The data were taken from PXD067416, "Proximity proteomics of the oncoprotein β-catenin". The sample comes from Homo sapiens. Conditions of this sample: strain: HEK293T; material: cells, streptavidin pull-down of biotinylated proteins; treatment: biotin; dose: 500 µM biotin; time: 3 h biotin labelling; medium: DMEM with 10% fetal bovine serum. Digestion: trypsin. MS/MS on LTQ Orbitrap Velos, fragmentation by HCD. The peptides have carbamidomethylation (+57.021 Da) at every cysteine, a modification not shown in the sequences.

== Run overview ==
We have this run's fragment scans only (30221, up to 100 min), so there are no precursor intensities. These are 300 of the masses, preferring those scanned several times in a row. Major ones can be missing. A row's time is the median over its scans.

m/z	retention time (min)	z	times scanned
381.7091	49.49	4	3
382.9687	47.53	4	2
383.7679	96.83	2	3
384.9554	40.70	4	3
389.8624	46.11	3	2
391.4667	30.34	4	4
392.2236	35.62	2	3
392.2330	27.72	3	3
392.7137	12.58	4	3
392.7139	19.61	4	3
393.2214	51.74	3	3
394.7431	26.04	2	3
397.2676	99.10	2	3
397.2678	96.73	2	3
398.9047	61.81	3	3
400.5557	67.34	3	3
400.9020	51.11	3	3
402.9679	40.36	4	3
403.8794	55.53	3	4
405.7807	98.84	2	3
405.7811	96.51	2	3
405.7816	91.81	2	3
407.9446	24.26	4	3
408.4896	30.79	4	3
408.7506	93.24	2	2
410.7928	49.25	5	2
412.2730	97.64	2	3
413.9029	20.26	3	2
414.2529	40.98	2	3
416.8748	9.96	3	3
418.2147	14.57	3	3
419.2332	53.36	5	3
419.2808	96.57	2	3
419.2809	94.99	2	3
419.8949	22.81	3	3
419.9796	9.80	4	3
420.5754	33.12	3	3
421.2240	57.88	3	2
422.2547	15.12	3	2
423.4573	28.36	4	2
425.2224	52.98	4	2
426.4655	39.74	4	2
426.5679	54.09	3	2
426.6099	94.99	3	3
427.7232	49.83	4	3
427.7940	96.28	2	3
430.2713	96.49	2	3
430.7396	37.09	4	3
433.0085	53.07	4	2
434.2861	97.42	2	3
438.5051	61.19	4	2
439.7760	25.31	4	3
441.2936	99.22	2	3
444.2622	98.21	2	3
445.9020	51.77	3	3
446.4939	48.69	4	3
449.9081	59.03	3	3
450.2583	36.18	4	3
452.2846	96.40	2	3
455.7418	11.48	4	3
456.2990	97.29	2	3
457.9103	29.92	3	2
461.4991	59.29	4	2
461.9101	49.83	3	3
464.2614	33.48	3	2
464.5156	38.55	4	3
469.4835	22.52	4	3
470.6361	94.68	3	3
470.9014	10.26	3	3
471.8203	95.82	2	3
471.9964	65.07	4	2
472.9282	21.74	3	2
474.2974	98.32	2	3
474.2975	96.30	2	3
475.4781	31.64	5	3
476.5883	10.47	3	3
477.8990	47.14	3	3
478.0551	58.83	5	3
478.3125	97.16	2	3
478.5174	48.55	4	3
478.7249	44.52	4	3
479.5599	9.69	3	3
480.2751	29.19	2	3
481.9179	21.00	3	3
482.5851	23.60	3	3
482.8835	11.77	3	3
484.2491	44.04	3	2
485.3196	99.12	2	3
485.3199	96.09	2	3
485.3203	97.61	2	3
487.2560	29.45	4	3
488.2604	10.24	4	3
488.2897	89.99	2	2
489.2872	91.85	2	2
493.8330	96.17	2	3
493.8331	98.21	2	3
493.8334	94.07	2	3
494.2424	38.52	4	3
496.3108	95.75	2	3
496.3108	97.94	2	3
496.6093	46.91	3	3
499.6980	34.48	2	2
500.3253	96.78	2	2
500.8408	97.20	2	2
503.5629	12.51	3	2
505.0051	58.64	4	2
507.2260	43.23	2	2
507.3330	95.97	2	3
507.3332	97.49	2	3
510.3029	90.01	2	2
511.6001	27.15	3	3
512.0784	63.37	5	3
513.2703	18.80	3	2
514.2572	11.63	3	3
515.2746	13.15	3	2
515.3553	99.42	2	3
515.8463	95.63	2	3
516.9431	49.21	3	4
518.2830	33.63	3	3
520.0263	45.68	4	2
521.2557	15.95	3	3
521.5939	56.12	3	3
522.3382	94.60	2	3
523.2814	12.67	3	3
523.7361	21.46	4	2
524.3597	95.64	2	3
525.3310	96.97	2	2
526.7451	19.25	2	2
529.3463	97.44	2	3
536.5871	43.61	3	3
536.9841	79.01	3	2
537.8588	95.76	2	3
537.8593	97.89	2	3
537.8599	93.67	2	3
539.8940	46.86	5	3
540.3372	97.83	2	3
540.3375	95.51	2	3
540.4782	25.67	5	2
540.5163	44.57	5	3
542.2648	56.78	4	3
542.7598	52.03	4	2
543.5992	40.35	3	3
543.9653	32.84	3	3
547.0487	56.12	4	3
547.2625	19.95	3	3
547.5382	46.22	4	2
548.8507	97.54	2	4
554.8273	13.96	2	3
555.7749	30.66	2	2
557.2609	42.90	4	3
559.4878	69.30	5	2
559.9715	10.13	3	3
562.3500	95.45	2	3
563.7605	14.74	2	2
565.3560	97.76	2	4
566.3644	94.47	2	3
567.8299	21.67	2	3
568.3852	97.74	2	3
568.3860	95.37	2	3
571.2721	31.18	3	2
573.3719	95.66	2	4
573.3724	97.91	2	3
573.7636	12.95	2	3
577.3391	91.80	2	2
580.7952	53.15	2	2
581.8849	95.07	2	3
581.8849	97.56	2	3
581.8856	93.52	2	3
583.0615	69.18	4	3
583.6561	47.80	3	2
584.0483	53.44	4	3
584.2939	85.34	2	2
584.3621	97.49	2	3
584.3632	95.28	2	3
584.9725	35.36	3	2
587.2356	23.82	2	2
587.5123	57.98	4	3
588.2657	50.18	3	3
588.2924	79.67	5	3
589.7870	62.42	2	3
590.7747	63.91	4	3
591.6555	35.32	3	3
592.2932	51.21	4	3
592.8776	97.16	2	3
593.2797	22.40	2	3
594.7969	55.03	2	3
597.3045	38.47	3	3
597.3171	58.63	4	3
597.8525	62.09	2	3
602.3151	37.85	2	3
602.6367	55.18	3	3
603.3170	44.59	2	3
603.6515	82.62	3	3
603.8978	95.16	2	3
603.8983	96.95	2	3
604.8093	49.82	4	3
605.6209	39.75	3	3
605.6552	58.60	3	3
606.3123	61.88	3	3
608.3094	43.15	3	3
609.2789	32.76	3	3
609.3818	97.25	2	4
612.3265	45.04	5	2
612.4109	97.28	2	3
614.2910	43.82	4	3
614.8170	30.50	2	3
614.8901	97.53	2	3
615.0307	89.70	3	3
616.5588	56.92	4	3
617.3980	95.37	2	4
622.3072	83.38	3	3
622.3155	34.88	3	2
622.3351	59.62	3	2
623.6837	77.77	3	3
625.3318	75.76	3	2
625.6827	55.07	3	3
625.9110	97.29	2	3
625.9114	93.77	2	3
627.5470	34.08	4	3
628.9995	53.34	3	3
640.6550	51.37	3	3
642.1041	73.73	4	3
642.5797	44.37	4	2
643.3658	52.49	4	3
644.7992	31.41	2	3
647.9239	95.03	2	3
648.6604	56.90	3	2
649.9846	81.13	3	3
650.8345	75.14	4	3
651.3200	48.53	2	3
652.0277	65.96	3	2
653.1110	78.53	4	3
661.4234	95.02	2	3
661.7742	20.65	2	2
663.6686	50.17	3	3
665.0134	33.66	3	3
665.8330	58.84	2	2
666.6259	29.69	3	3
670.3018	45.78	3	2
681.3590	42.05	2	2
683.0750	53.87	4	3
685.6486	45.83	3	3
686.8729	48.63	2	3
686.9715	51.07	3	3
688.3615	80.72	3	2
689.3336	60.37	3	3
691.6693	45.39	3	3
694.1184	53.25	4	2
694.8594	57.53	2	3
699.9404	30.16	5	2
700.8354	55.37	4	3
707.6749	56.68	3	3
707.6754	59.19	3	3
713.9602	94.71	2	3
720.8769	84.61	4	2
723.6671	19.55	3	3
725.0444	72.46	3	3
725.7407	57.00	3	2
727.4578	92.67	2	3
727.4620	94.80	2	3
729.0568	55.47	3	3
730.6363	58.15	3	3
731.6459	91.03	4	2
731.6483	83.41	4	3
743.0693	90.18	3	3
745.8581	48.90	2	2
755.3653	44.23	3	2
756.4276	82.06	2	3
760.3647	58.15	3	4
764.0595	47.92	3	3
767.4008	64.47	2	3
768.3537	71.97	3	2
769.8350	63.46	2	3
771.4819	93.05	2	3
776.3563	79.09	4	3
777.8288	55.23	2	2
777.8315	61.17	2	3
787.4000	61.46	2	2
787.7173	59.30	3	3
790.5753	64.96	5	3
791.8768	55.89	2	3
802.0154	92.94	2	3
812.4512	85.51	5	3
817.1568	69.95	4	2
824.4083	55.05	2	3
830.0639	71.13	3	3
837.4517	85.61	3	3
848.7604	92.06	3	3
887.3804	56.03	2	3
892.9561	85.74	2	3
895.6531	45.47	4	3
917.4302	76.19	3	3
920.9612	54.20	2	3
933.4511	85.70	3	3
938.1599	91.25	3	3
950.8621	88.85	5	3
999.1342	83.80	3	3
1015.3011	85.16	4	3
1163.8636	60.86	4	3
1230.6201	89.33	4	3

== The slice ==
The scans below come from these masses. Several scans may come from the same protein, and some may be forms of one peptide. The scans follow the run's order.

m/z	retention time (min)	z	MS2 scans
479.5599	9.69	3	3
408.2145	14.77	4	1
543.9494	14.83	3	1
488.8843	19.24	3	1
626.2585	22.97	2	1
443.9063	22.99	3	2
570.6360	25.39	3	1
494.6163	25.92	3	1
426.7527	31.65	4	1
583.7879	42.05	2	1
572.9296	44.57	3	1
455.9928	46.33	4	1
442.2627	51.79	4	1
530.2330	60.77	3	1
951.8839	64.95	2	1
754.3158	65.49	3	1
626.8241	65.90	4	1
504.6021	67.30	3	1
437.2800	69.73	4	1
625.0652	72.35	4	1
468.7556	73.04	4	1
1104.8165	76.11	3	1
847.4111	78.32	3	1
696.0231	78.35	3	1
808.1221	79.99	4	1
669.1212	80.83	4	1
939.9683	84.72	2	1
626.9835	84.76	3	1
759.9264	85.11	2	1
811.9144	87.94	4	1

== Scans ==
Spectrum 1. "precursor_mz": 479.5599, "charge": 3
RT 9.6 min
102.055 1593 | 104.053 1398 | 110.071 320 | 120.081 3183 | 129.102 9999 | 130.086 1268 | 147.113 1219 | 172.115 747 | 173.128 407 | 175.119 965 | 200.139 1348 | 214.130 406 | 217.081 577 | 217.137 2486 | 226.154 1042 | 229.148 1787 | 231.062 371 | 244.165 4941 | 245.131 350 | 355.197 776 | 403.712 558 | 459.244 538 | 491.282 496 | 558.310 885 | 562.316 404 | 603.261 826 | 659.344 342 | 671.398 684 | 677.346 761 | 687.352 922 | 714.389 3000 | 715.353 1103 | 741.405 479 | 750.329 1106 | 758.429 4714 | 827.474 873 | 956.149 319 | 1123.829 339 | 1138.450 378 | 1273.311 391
Candidate peptides:
#1 GRKESEFDDEPK (0.99)
Assigned peaks: {"y1": 147.11, "y2": 244.17, "y5": 603.26, "y6": 750.33, "b2": 214.13, "y1-H2O": 129.10, "y1-NH3": 130.09, "y2-H2O": 226.15, "y3-H2O": 355.20, "imm(E)": 102.06, "imm(F)": 120.08}

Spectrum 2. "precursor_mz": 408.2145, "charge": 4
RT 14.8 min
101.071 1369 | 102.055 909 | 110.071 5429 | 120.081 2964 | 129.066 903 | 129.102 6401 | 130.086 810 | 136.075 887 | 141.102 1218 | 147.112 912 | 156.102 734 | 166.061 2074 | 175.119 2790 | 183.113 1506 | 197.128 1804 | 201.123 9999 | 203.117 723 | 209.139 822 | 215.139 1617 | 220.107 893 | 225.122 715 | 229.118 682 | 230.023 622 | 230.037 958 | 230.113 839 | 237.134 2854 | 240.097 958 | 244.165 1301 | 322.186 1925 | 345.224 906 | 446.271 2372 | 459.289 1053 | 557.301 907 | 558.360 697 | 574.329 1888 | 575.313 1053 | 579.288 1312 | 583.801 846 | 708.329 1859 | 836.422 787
Candidate peptides:
#1 DLVHSNKKEQEFR (0.99)
Assigned peaks: {"y1": 175.12, "y2": 322.19, "y4": 579.29, "y5": 708.33, "y6": 836.42, "b2": 229.12, "a2": 201.12, "VH-CO internal": 209.14, "VH internal": 237.13, "imm(Q)": 101.07, "imm(E)": 102.06, "imm(H)": 110.07, "imm(F)": 120.08}

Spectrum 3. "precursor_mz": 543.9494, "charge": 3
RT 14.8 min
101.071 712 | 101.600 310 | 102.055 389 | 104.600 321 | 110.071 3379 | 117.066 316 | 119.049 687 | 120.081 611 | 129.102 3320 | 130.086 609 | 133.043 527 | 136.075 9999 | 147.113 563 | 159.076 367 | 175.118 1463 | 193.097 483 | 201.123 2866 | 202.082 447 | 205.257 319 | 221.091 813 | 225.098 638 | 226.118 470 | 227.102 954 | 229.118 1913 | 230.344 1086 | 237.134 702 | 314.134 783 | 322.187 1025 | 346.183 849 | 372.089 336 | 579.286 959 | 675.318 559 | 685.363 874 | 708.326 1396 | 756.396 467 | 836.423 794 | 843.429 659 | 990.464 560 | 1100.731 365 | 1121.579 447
The same neutral mass as scan 2, in a different charge state and at about the same time. The peaks in common include that scan's b2, y1, y2, y4, y5 and y6.
Candidate peptides:
#1 DLVHSNKKEQEFR (0.99)
Assigned peaks: {"y1": 175.12, "y2": 322.19, "y3++": 226.12, "y4": 579.29, "y5": 708.33, "y6": 836.42, "b2": 229.12, "a2": 201.12, "imm(Q)": 101.07, "imm(E)": 102.06, "imm(H)": 110.07, "imm(F)": 120.08}

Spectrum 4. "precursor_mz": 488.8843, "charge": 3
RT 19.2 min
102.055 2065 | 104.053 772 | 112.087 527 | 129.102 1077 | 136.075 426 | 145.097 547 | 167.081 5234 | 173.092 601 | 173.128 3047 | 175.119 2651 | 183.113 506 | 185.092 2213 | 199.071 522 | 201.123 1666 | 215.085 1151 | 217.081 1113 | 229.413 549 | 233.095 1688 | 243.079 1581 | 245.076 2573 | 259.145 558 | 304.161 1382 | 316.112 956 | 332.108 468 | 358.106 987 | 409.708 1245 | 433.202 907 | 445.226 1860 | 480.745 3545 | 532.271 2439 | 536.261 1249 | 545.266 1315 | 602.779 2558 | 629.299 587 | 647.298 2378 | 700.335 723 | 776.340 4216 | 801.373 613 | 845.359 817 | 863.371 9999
Candidate peptides:
#1 EMDEAATAEERGR (0.99)
Assigned peaks: {"y1": 175.12, "y4++": 259.15, "y7++": 409.71, "y8++": 445.23, "y9++": 480.75, "y10++": 545.27, "y11++": 602.78, "y5-NH3": 629.30, "y6-NH3": 700.34, "y10-H2O++": 536.26, "b2-H2O": 243.08, "b3-H2O": 358.11, "a1": 102.06, "a2": 233.10, "DEA internal": 316.11, "imm(M)": 104.05, "imm(R-NH3)": 112.09}
Further peaks fit a co-eluting peptide: ISEDVEER, 2+, precursor 488.73. Ions: b2 201.12, y2 304.16, y3 433.20, y4 532.27, y5 647.30, y6 776.34, y7 863.37

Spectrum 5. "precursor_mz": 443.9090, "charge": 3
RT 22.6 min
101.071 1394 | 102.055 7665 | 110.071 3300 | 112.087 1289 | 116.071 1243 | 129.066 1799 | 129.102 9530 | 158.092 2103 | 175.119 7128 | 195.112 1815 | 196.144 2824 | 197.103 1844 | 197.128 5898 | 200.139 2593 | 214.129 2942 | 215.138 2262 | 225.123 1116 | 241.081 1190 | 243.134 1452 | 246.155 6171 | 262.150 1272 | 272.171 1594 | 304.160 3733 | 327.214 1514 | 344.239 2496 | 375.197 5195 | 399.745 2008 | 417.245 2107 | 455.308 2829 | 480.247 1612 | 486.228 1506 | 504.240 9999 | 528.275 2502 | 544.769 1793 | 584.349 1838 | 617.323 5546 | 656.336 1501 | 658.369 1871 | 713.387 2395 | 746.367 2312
Candidate peptides:
#1 GRLKEELEEAR (0.99)
Assigned peaks: {"y1": 175.12, "y2": 246.16, "y3": 375.20, "y4": 504.24, "y5": 617.32, "y6": 746.37, "b2": 214.13, "b3": 327.21, "b4": 455.31, "b5": 584.35, "b6": 713.39, "y1-NH3": 158.09, "y4-H2O": 486.23, "b2-NH3": 197.10, "EL-CO internal": 215.14, "EL-H2O internal": 225.12, "EL internal": 243.13, "imm(E)": 102.06, "imm(R-NH3)": 112.09}

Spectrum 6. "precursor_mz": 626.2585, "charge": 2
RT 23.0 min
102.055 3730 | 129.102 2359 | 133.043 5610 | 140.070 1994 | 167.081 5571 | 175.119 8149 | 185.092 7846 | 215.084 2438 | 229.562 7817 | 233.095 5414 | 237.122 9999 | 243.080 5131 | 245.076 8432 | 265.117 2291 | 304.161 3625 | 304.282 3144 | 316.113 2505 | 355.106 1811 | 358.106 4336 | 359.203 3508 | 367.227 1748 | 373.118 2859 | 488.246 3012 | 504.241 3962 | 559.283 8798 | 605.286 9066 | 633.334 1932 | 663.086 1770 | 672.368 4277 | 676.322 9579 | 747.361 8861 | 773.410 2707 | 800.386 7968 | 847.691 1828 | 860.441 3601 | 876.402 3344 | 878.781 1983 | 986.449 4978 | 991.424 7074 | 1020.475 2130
Candidate peptides:
#1 EMDEAATAEER (0.99)
Assigned peaks: {"y1": 175.12, "y2": 304.16, "y4": 504.24, "y5": 605.29, "y6": 676.32, "y7": 747.36, "y8": 876.40, "y9": 991.42, "b2-H2O": 243.08, "b3-H2O": 358.11, "a1": 102.06, "a2": 233.10, "DEA internal": 316.11}

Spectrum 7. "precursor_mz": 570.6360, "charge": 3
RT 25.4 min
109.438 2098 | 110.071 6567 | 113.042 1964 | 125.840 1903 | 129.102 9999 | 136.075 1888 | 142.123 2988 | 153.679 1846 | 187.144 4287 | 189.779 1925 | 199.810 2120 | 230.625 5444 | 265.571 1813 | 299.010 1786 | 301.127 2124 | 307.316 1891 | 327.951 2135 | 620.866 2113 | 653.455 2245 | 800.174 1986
Candidate peptides:
#1 KPRPTCHGNAM(ox)ALLK (0.40)
Assigned peaks: {"y3++": 187.14, "y1-H2O": 129.10, "imm(H)": 110.07}

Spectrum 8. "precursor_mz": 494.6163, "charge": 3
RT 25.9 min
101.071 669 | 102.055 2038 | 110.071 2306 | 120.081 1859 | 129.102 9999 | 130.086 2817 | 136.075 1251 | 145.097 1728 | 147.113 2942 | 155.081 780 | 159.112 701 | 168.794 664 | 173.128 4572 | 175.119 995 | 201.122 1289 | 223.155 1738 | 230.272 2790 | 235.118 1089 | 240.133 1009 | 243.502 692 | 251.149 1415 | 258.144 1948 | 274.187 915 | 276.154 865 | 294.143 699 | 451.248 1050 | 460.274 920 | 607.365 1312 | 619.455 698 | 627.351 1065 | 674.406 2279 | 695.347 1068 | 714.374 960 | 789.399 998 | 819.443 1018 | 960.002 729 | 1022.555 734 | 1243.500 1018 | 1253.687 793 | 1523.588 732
Candidate peptides:
#1 ATEKQHITLALEK (0.90)
Assigned peaks: {"y1": 147.11, "y2": 276.15, "y4": 460.27, "y6": 674.41, "b6": 695.35, "b9": 1022.56, "y1-H2O": 129.10, "y1-NH3": 130.09, "y2-H2O": 258.14, "b2-H2O": 155.08, "a2": 145.10, "imm(Q)": 101.07, "imm(E)": 102.06, "imm(H)": 110.07}

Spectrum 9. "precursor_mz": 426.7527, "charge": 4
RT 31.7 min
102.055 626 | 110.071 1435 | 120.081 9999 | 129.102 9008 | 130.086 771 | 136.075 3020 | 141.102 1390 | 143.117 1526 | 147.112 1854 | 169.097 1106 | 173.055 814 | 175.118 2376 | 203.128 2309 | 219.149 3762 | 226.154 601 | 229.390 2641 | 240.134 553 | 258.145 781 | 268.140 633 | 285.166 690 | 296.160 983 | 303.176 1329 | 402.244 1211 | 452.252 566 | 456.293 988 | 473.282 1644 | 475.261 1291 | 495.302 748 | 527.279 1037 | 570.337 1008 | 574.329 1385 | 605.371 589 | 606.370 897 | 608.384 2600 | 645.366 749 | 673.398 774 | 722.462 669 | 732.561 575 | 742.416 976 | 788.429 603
Candidate peptides:
#1 QRPLLPKETAPAVQR (0.99)
Assigned peaks: {"y1": 175.12, "y2": 303.18, "y3": 402.24, "y4": 473.28, "y5": 570.34, "y7": 742.42, "b2": 285.17, "b4": 495.30, "b5": 608.38, "b2-NH3": 268.14, "imm(E)": 102.06}

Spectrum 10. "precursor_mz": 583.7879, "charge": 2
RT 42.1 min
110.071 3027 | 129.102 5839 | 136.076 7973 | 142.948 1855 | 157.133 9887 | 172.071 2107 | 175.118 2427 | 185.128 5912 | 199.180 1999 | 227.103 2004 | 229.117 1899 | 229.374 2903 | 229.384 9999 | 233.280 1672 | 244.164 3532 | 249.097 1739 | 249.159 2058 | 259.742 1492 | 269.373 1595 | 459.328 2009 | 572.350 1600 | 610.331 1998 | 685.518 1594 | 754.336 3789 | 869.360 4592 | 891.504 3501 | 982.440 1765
Candidate peptides:
#1 ALIDYENSNK (0.90)
Assigned peaks: {"y6": 754.34, "y7": 869.36, "y8": 982.44, "b2": 185.13, "y1-H2O": 129.10, "a2": 157.13, "imm(Y)": 136.08}

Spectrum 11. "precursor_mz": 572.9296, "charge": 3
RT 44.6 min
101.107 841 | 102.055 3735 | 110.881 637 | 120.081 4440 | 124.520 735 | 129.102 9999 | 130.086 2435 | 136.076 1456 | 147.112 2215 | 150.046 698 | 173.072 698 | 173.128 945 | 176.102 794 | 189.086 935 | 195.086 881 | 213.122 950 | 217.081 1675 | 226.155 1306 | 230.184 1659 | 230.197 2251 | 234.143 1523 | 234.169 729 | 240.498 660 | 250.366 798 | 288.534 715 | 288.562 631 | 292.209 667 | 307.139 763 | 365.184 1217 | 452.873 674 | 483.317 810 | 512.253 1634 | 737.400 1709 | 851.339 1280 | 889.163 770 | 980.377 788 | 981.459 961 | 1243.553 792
Candidate peptides:
#1 KESEFDDEPKFMSK (0.99)
Assigned peaks: {"y1": 147.11, "y2": 234.14, "y3": 365.18, "y4": 512.25, "y6": 737.40, "y8": 981.46, "y10": 1243.55, "b7": 851.34, "b8": 980.38, "y1-H2O": 129.10, "y1-NH3": 130.09, "a1": 101.11, "imm(E)": 102.06, "imm(F)": 120.08}

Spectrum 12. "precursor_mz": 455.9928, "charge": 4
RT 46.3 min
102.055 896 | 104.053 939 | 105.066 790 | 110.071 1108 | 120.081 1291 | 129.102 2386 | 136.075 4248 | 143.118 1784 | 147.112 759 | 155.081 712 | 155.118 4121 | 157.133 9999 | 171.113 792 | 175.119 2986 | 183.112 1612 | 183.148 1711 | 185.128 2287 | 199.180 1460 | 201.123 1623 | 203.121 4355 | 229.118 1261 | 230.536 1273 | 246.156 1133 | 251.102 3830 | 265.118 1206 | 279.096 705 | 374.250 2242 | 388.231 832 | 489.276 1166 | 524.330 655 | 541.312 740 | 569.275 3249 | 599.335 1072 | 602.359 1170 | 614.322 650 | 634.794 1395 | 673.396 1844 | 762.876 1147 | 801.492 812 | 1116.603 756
Candidate peptides:
#1 ALIDYENSNKALDKAR (0.99)
Assigned peaks: {"y1": 175.12, "y2": 246.16, "y3": 374.25, "y4": 489.28, "y5": 602.36, "y6": 673.40, "y7": 801.49, "y10": 1116.60, "b2": 185.13, "y11-H2O++": 614.32, "a2": 157.13, "ID-CO internal": 201.12, "ID internal": 229.12, "DY-CO internal": 251.10, "DY internal": 279.10, "imm(E)": 102.06, "imm(Y)": 136.08}

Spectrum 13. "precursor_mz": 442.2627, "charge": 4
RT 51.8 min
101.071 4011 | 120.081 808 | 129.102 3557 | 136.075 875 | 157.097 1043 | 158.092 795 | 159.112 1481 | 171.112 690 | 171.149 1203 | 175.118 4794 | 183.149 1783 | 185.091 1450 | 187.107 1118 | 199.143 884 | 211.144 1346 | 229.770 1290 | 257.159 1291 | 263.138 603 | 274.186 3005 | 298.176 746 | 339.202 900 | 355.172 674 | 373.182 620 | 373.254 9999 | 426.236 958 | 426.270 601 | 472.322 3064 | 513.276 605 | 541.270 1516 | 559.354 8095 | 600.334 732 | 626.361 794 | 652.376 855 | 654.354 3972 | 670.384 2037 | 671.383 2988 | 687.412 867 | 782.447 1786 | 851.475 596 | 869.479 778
Candidate peptides:
#1 ERSPALKSPLQSVVVR (0.99)
Assigned peaks: {"y1": 175.12, "y2": 274.19, "y3": 373.25, "y4": 472.32, "y5": 559.35, "y6": 687.41, "b3": 373.18, "b5": 541.27, "b6": 654.35, "b7": 782.45, "b8": 869.48, "y1-NH3": 158.09, "y2-NH3": 257.16, "y6-NH3": 670.38, "b3-H2O": 355.17, "b8-H2O": 851.48, "b8-H2O++": 426.24, "a5": 513.28, "a6": 626.36, "SP-CO internal": 157.10, "SV-CO internal": 159.11, "VV-CO internal": 171.15, "PL-CO internal": 183.15, "SP internal": 185.09, "SV internal": 187.11, "VV internal": 199.14, "PL internal": 211.14, "SPL internal": 298.18, "PLQ internal": 339.20, "LKSP internal": 426.27, "imm(Q)": 101.07}

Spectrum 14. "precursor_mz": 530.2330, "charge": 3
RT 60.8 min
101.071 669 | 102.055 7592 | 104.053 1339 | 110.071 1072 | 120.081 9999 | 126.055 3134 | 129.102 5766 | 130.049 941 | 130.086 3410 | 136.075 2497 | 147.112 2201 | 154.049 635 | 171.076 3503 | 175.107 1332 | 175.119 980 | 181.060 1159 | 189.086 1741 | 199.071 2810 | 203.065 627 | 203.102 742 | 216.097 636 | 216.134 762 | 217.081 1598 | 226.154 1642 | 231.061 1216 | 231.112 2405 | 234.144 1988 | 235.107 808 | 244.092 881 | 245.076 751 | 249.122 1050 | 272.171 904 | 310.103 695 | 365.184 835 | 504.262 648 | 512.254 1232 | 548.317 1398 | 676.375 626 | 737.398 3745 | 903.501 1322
Relative to scan 11, this peptide measures about 128.09 Da lighter. Shared peaks include that scan's y1, y2, y3, y4 and y6.
Candidate peptides:
#1 ESEFDDEPKFMSK (0.99)
Assigned peaks: {"y1": 147.11, "y2": 234.14, "y3": 365.18, "y4": 512.25, "y6": 737.40, "b2": 217.08, "y1-H2O": 129.10, "y1-NH3": 130.09, "y2-H2O": 216.13, "b2-H2O": 199.07, "a1": 102.06, "a2": 189.09, "DD-CO internal": 203.07, "PK internal": 226.15, "DD internal": 231.06, "DE internal": 245.08, "PKFM internal": 504.26, "imm(M)": 104.05, "imm(F)": 120.08}

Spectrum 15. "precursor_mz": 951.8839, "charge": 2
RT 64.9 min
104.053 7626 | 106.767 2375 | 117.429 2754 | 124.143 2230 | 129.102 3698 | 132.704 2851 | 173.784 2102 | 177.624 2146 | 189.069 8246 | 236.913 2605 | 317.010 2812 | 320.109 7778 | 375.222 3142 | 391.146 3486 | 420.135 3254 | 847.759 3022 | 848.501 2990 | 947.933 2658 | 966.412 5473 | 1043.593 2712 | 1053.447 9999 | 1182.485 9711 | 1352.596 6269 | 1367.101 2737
Candidate peptides:
#1 MGMACGLESGSCSAEDLK (0.90)
Assigned peaks: {"y3": 375.22, "y9": 966.41, "y10": 1053.45, "y11": 1182.49, "y13": 1352.60, "b2": 189.07, "b3": 320.11, "b4": 391.15, "y1-H2O": 129.10, "GMAC internal": 420.14, "imm(M)": 104.05}

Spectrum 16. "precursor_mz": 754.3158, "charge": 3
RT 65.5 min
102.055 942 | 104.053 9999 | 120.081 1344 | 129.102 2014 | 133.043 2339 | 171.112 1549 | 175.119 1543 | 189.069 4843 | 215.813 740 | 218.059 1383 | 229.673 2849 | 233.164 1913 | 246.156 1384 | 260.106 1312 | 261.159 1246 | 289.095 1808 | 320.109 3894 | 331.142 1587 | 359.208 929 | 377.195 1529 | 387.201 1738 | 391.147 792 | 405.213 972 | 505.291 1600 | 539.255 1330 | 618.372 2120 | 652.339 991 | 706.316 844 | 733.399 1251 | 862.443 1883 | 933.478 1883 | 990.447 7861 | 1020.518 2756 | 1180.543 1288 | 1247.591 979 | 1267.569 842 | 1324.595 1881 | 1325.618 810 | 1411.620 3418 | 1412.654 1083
Compared with scan 15, the neutral mass is about 358.17 Da heavier. Shared peaks include scan 15's b2, b3 and b4. Shifted by that mass: scan 15's y3 to 733.40 (y6 here), y9 to 1324.60 (y12 here), y10 to 1411.62 (y13 here).
Candidate peptides:
#1 MGMACGLESGSCSAEDLKMAR (0.90)
Assigned peaks: {"y1": 175.12, "y2": 246.16, "y3": 377.20, "y4": 505.29, "y5": 618.37, "y6": 733.40, "y7": 862.44, "y8": 933.48, "y9": 1020.52, "y10": 1180.54, "y11": 1267.57, "y12": 1324.60, "y13": 1411.62, "y13++": 706.32, "b2": 189.07, "b3": 320.11, "b4": 391.15, "GL internal": 171.11, "CG internal": 218.06, "GMA internal": 260.11, "ACG internal": 289.10, "CGL internal": 331.14, "imm(E)": 102.06, "imm(M)": 104.05, "imm(C(cam))": 133.04}

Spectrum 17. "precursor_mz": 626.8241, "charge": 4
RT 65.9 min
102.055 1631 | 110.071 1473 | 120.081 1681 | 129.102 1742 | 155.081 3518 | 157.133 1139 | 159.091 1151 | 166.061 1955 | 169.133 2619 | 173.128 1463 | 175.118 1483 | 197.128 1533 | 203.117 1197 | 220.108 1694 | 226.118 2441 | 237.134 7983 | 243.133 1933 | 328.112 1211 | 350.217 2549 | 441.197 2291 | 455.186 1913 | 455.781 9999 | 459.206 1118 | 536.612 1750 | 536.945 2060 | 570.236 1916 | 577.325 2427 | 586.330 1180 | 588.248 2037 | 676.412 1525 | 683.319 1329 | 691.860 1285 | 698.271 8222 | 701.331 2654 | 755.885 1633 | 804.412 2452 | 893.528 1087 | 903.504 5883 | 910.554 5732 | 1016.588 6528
Candidate peptides:
#1 ESELELPVPGAGGDGADPGLSKRPR (0.90)
Assigned peaks: {"y1": 175.12, "y8": 910.55, "y8++": 455.78, "y11++": 577.33, "y14++": 691.86, "y16++": 755.89, "y17++": 804.41, "y17+++": 536.61, "b4": 459.21, "b5": 588.25, "b6": 701.33, "y8-NH3": 893.53, "b3-H2O": 328.11, "b4-H2O": 441.20, "b5-H2O": 570.24, "b6-H2O": 683.32, "a1": 102.06, "PGA internal": 226.12, "PGAGGD internal": 455.19, "y17+++ isotope": 536.95}

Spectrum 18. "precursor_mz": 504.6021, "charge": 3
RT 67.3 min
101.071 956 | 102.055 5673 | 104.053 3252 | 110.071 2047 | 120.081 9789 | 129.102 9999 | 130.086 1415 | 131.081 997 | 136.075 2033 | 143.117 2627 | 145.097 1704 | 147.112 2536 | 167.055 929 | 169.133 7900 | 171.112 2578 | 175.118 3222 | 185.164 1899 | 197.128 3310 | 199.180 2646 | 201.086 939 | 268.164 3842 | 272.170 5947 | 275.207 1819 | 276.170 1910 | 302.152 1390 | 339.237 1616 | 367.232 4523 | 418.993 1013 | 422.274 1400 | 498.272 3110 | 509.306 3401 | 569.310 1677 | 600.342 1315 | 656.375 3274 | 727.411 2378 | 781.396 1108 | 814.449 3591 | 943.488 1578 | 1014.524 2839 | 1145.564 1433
Candidate peptides:
#1 PVAVMAESAFSFKK (0.99)
Assigned peaks: {"y1": 147.11, "y2": 275.21, "y3": 422.27, "y4": 509.31, "y5": 656.38, "y6": 727.41, "y7": 814.45, "y8": 943.49, "y9": 1014.52, "y10": 1145.56, "b2": 197.13, "b3": 268.16, "b4": 367.23, "b5": 498.27, "b6": 569.31, "y1-H2O": 129.10, "y1-NH3": 130.09, "a2": 169.13, "a4": 339.24, "VA-CO internal": 143.12, "VA internal": 171.11, "AE internal": 201.09, "FK internal": 276.17, "AVM internal": 302.15, "imm(E)": 102.06, "imm(M)": 104.05, "imm(F)": 120.08}

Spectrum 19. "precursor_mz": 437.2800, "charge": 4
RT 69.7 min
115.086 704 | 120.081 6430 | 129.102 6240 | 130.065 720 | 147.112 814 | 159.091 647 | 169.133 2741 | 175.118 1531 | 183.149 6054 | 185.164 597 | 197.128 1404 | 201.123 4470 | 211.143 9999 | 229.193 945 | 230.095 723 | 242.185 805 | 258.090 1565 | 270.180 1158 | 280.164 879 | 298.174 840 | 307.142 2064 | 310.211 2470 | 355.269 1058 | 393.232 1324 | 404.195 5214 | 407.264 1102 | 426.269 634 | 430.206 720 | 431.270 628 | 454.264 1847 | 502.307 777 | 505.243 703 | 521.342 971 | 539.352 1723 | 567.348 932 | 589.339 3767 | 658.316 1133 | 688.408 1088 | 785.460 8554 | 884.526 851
Candidate peptides:
#1 LKLPSIPLVPVSAQKR (0.99)
Assigned peaks: {"y1": 175.12, "y3": 431.27, "y4": 502.31, "y5": 589.34, "y6": 688.41, "y7": 785.46, "y7++": 393.23, "y8": 884.53, "b2": 242.19, "b3": 355.27, "b5": 539.35, "b5++": 270.18, "b3-H2O++": 169.13, "b5-H2O": 521.34, "LPS-H2O internal": 280.16, "LPS internal": 298.17, "PLV internal": 310.21, "PLVP internal": 407.26, "KLPS internal": 426.27}

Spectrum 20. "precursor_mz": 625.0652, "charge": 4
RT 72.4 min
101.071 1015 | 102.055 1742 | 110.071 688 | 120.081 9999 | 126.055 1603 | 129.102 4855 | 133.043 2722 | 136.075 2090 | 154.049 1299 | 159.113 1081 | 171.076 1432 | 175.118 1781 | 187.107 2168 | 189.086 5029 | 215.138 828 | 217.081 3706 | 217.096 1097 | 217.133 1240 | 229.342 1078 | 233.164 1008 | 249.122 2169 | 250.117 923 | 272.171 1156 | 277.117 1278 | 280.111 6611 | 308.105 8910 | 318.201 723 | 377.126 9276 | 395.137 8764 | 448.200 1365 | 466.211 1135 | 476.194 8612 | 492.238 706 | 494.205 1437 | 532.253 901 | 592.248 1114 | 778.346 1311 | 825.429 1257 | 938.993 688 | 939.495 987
Candidate peptides:
#1 SEFEQNLSEKLSEQELQFRR (0.60)
Assigned peaks: {"y1": 175.12, "y13++": 825.43, "y15++": 938.99, "b2": 217.08, "a2": 189.09, "imm(Q)": 101.07, "imm(E)": 102.06, "imm(F)": 120.08, "y15++ isotope": 939.50}

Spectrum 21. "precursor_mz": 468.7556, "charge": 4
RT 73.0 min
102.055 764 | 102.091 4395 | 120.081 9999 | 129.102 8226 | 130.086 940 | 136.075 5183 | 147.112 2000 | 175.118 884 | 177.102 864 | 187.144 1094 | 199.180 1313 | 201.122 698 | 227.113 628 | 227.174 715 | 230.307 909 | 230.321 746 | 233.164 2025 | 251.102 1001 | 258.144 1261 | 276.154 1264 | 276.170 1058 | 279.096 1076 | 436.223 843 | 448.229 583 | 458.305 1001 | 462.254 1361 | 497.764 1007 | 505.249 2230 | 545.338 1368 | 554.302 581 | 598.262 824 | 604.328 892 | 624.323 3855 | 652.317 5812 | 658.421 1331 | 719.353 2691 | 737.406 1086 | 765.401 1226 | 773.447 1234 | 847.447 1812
Candidate peptides:
#1 SRGFGFILFKDAASVEK (0.99)
Assigned peaks: {"y1": 147.11, "y2": 276.15, "y4": 462.25, "y6": 604.33, "y7": 719.35, "y8": 847.45, "y9++": 497.76, "y10++": 554.30, "b4": 448.23, "b5": 505.25, "b6": 652.32, "b7": 765.40, "y1-H2O": 129.10, "y1-NH3": 130.09, "y2-H2O": 258.14, "b2-NH3": 227.11, "a6": 624.32, "a7": 737.41, "IL-CO internal": 199.18, "IL internal": 227.17, "FK internal": 276.17, "imm(E)": 102.06, "imm(F)": 120.08}

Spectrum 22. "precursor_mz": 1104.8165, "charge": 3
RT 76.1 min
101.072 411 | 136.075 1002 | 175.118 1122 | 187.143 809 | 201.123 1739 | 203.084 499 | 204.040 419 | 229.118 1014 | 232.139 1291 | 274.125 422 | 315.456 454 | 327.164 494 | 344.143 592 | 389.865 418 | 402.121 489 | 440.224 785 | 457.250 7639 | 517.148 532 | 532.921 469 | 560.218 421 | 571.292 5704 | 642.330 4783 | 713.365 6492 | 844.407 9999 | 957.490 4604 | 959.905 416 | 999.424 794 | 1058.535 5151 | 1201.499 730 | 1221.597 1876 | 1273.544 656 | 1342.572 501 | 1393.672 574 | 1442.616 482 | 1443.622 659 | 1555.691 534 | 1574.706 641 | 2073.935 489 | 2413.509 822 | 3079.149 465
Candidate peptides:
#1 EGDGTCSLHIESTTSDDDGNYTIMAANPQGR (0.90)
Assigned peaks: {"y1": 175.12, "y2": 232.14, "y4": 457.25, "y5": 571.29, "y6": 642.33, "y7": 713.37, "y8": 844.41, "y9": 957.49, "y10": 1058.54, "y11": 1221.60, "y4-NH3": 440.22, "SL internal": 201.12, "MA internal": 203.08, "DDGN internal": 402.12, "imm(Q)": 101.07, "imm(Y)": 136.08}

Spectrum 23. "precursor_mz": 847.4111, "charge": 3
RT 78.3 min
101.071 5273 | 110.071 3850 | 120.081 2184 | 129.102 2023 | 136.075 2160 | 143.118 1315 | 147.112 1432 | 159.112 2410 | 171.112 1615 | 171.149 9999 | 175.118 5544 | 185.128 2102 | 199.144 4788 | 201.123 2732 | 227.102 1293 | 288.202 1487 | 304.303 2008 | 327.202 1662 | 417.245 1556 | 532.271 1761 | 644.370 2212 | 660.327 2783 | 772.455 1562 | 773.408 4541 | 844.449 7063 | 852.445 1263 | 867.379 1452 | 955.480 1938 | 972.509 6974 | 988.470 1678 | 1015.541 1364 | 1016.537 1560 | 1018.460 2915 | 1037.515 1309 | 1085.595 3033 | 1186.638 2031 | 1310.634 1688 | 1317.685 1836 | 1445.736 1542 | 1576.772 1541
Candidate peptides:
#1 VVQEENQHMQMTIQALQDELR (0.99)
Assigned peaks: {"y1": 175.12, "y2": 288.20, "y3": 417.25, "y4": 532.27, "y5": 660.33, "y6": 773.41, "y7": 844.45, "y8": 972.51, "y9": 1085.60, "y10": 1186.64, "y11": 1317.69, "y12": 1445.74, "y13": 1576.77, "b2": 199.14, "b3": 327.20, "y8-NH3": 955.48, "a2": 171.15, "AL internal": 185.13, "imm(Q)": 101.07, "imm(H)": 110.07}

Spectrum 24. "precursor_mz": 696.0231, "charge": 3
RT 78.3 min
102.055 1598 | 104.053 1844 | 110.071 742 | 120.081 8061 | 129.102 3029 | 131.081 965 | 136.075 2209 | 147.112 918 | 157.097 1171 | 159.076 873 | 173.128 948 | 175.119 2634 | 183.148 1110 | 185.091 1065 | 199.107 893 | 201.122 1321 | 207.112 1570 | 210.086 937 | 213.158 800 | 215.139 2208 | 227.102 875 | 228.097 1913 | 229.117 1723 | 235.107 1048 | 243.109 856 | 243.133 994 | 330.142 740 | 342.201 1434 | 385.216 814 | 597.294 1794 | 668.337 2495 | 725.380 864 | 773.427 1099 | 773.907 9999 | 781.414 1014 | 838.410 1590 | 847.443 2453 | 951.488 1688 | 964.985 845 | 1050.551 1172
Candidate peptides:
#1 GTSFFPTAGGFRSPSPGLFR (0.90)
Assigned peaks: {"y1": 175.12, "y7": 773.43, "y14++": 725.38, "y15++": 773.91, "y16++": 847.44, "b2": 159.08, "b3-H2O": 228.10, "a2": 131.08, "SP-CO internal": 157.10, "SP internal": 185.09, "PT internal": 199.11, "SF-CO internal": 207.11, "SF internal": 235.11, "imm(F)": 120.08}

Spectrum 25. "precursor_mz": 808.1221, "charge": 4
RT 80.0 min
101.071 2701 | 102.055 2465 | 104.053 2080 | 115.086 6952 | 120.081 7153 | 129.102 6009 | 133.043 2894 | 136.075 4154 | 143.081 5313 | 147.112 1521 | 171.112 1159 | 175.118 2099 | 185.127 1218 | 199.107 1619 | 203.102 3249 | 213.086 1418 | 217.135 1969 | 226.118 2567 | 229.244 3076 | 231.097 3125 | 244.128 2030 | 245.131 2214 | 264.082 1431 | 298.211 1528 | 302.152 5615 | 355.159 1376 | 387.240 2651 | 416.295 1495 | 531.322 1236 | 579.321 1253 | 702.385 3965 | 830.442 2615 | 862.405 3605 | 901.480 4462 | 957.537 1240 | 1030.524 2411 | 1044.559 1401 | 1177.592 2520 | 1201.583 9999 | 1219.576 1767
Candidate peptides:
#1 AATECMCNLAMSKEVQDLFEAQGNDRLK (0.90)
Assigned peaks: {"y1": 147.11, "y3": 416.30, "y4": 531.32, "y6": 702.39, "y7": 830.44, "y8": 901.48, "y9": 1030.52, "y10": 1177.59, "b2": 143.08, "b3": 244.13, "y1-H2O": 129.10, "b3-H2O": 226.12, "b4-H2O": 355.16, "a2": 115.09, "LA internal": 185.13, "TE-CO internal": 203.10, "TE-H2O internal": 213.09, "TE internal": 231.10, "imm(Q)": 101.07, "imm(E)": 102.06, "imm(M)": 104.05, "imm(F)": 120.08, "imm(C(cam))": 133.04}

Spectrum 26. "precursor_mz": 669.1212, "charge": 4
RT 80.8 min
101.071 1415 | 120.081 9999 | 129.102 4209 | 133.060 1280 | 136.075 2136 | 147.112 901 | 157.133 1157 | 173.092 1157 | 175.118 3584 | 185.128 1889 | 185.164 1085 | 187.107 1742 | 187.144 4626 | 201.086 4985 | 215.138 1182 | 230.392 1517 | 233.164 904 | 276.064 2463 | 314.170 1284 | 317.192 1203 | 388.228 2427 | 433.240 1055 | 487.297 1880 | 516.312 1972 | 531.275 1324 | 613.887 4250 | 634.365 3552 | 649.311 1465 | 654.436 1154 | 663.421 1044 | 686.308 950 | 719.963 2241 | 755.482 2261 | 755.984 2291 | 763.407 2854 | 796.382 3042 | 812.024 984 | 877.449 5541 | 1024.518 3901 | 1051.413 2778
Candidate peptides:
#1 DCIKDCTSALALVPFSIKPLLRR (0.90)
Assigned peaks: {"y1": 175.12, "y5": 654.44, "y10++": 613.89, "y11++": 663.42, "y12++": 719.96, "y13++": 755.48, "y14++": 812.02, "b2": 276.06, "b9": 1051.41, "imm(F)": 120.08, "y13++ isotope": 755.98}

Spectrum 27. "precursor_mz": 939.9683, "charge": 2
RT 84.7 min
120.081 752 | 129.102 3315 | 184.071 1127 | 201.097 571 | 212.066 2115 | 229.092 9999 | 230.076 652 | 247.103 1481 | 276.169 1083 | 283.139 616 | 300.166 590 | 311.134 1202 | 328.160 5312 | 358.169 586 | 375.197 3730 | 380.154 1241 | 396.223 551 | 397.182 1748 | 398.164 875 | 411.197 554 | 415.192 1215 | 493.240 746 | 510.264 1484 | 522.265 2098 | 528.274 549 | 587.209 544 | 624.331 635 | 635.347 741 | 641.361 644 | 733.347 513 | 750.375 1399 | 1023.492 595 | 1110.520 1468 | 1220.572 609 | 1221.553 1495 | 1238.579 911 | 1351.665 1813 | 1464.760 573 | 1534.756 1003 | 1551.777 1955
Candidate peptides:
#1 NNVSLLQSCIDLFKNN (0.99)
Assigned peaks: {"y2": 247.10, "y3": 375.20, "y4": 522.27, "y5": 635.35, "y6": 750.38, "y8": 1023.49, "y9": 1110.52, "y10": 1238.58, "y11": 1351.67, "y13": 1551.78, "b2": 229.09, "b3": 328.16, "b4": 415.19, "b5": 528.27, "b6": 641.36, "y2-NH3": 230.08, "y3-NH3": 358.17, "y6-NH3": 733.35, "y10-H2O": 1220.57, "y10-NH3": 1221.55, "y13-NH3": 1534.76, "b2-NH3": 212.07, "b3-NH3": 311.13, "b4-H2O": 397.18, "b4-NH3": 398.16, "b5-H2O": 510.26, "b6-NH3": 624.33, "a2": 201.10, "a3": 300.17, "FK internal": 276.17, "imm(F)": 120.08}

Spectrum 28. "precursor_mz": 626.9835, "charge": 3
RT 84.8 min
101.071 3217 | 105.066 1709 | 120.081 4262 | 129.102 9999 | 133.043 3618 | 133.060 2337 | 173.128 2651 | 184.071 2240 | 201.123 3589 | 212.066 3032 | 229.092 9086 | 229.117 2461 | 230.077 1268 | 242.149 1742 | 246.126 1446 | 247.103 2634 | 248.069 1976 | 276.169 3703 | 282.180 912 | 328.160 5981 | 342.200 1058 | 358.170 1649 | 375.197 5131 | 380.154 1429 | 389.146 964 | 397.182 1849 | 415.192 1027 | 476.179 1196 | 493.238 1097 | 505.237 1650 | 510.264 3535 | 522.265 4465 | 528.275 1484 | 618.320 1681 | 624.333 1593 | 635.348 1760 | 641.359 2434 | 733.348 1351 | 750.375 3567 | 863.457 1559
The same neutral mass as scan 27, in a different charge state and at about the same time. Shared peaks include scan 27's b4, b5, b6, y2, y3, y4, y5 and y6.
Candidate peptides:
#1 NNVSLLQSCIDLFKNN (0.99)
Assigned peaks: {"y1": 133.06, "y2": 247.10, "y3": 375.20, "y4": 522.27, "y5": 635.35, "y6": 750.38, "y7": 863.46, "b2": 229.09, "b3": 328.16, "b4": 415.19, "b5": 528.28, "b6": 641.36, "y2-NH3": 230.08, "y3-NH3": 358.17, "y4-NH3": 505.24, "y5-NH3": 618.32, "y6-NH3": 733.35, "b2-NH3": 212.07, "b4-H2O": 397.18, "b5-H2O": 510.26, "b6-NH3": 624.33, "SL-CO internal": 173.13, "SL internal": 201.12, "ID internal": 229.12, "LQ internal": 242.15, "SC internal": 248.07, "FK internal": 276.17, "IDL internal": 342.20, "CID internal": 389.15, "SCID internal": 476.18, "imm(Q)": 101.07, "imm(F)": 120.08, "imm(C(cam))": 133.04}

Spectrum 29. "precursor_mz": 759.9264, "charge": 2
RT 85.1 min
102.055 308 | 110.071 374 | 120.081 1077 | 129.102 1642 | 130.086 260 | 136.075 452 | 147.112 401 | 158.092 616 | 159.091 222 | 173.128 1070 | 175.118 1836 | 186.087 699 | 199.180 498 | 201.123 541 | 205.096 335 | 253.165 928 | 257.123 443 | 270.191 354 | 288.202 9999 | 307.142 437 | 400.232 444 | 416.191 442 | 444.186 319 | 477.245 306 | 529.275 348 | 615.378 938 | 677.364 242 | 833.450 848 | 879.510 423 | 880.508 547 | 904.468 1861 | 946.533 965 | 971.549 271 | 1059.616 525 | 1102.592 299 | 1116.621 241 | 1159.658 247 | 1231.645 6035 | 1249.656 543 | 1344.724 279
Candidate peptides:
#1 IRFMLQDVIDLR (0.50)
#2 IRFMLQDVLDLR (0.50)
Assigned peaks, taking the likeliest candidate: {"y1": 175.12, "y2": 288.20, "y5": 615.38, "y8": 971.55, "y9": 1102.59, "y10": 1249.66, "b2": 270.19, "b7": 904.47, "b9": 1116.62, "b10": 1231.65, "b11": 1344.72, "y1-NH3": 158.09, "b2-NH3": 253.17, "b3-NH3": 400.23, "imm(F)": 120.08}

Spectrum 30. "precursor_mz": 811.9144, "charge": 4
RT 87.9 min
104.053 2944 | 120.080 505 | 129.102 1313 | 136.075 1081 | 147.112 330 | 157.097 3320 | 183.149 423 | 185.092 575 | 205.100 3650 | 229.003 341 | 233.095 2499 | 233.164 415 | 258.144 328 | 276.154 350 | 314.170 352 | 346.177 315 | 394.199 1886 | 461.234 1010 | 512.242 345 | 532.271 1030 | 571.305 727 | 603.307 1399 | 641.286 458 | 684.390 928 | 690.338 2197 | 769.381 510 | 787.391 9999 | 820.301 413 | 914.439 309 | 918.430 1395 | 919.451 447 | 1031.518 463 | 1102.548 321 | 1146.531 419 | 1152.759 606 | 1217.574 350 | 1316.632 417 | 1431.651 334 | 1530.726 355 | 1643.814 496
Candidate peptides:
#1 TMLDEDDVKVAVDVLKELEALMPSAAGQEK (0.99)
Assigned peaks: {"y1": 147.11, "y2": 276.15, "y4": 461.23, "y5": 532.27, "y6": 603.31, "y7": 690.34, "y8": 787.39, "y8++": 394.20, "y9": 918.43, "y10": 1031.52, "y11": 1102.55, "b2": 233.10, "b3": 346.18, "b7": 820.30, "b10": 1146.53, "b11": 1217.57, "b12": 1316.63, "b13": 1431.65, "b14": 1530.73, "b15": 1643.81, "y1-H2O": 129.10, "y2-H2O": 258.14, "y8-H2O": 769.38, "a2": 205.10, "PS-CO internal": 157.10, "PS internal": 185.09, "VDV internal": 314.17, "PSAAGQ internal": 512.24, "imm(M)": 104.05}

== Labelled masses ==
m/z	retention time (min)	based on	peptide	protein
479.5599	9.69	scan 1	GRKESEFDDEPK	THRAP3
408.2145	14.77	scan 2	DLVHSNKKEQEFR	THRAP3
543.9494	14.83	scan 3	DLVHSNKKEQEFR	THRAP3
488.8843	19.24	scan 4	EMDEAATAEERGR	EIF4G1
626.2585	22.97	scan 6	EMDEAATAEER	EIF4G1
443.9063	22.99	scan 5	GRLKEELEEAR	EIF4G1
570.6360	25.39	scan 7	KPRPTCHGNAM(ox)ALLK (only a guess)	CLSPN, if the peptide is right
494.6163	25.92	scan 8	ATEKQHITLALEK	IMMT
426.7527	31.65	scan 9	QRPLLPKETAPAVQR	ZMYND8 (or a close relative)
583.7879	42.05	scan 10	ALIDYENSNK	SNX5
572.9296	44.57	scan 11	KESEFDDEPKFMSK	THRAP3
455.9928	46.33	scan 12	ALIDYENSNKALDKAR	SNX5
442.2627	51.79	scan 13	ERSPALKSPLQSVVVR	THRAP3
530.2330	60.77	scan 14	ESEFDDEPKFMSK	THRAP3
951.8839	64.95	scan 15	MGMACGLESGSCSAEDLK	TFDP1
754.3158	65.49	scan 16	MGMACGLESGSCSAEDLKMAR	TFDP1
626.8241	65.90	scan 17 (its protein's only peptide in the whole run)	ESELELPVPGAGGDGADPGLSKRPR	RBFOX2 (rests on one peptide)
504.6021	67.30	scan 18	PVAVMAESAFSFKK	COPS8
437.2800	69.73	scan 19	LKLPSIPLVPVSAQKR	TOMM34
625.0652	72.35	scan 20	SEFEQNLSEKLSEQELQFRR (uncertain)	IMMT, if the peptide is right
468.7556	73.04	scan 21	SRGFGFILFKDAASVEK	HNRNPAB
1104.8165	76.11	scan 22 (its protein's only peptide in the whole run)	EGDGTCSLHIESTTSDDDGNYTIMAANPQGR	MYPN (rests on one peptide)
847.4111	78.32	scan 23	VVQEENQHMQMTIQALQDELR	ERC1
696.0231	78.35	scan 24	GTSFFPTAGGFRSPSPGLFR	CLSPN
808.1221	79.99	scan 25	AATECMCNLAMSKEVQDLFEAQGNDRLK	UNC45A
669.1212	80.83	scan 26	DCIKDCTSALALVPFSIKPLLRR	TOMM34
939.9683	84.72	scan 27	NNVSLLQSCIDLFKNN	SNX5
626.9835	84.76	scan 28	NNVSLLQSCIDLFKNN	SNX5
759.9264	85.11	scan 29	IRFMLQDVIDLR (I or L uncertain)	EIF4G1 (or a close relative)
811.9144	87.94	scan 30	TMLDEDDVKVAVDVLKELEALMPSAAGQEK	DHX8

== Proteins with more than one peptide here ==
- Scans 1, 2, 3, 11, 13 and 14: 5 peptides of Thyroid hormone receptor-associated protein 3 (THRAP3, Q9Y2W1). These scans cover residues 246-261, 440-455 and 596-608 of its 955 residues.
- Scans 4, 5, 6 and 29: 4 peptides of Eukaryotic translation initiation factor 4 gamma 1 (EIF4G1, Q04637). These scans cover residues 867-888 and 975-986 of its 1599 residues. 1 of the peptides could also come from a close relative.
- Scans 10, 12, 27 and 28: 3 peptides of Sorting nexin-5 (SNX5, Q9Y5X3). These scans cover residues 315-330 and 389-404 of its 404 residues.
- Scans 15 and 16: 2 peptides of Transcription factor Dp-1 (TFDP1, Q14186). These scans cover residues 303-323 of its 410 residues.
- Scans 19 and 26: 2 peptides of Mitochondrial import receptor subunit TOM34 (TOMM34, Q15785). These scans cover residues 69-91 and 142-157 of its 309 residues.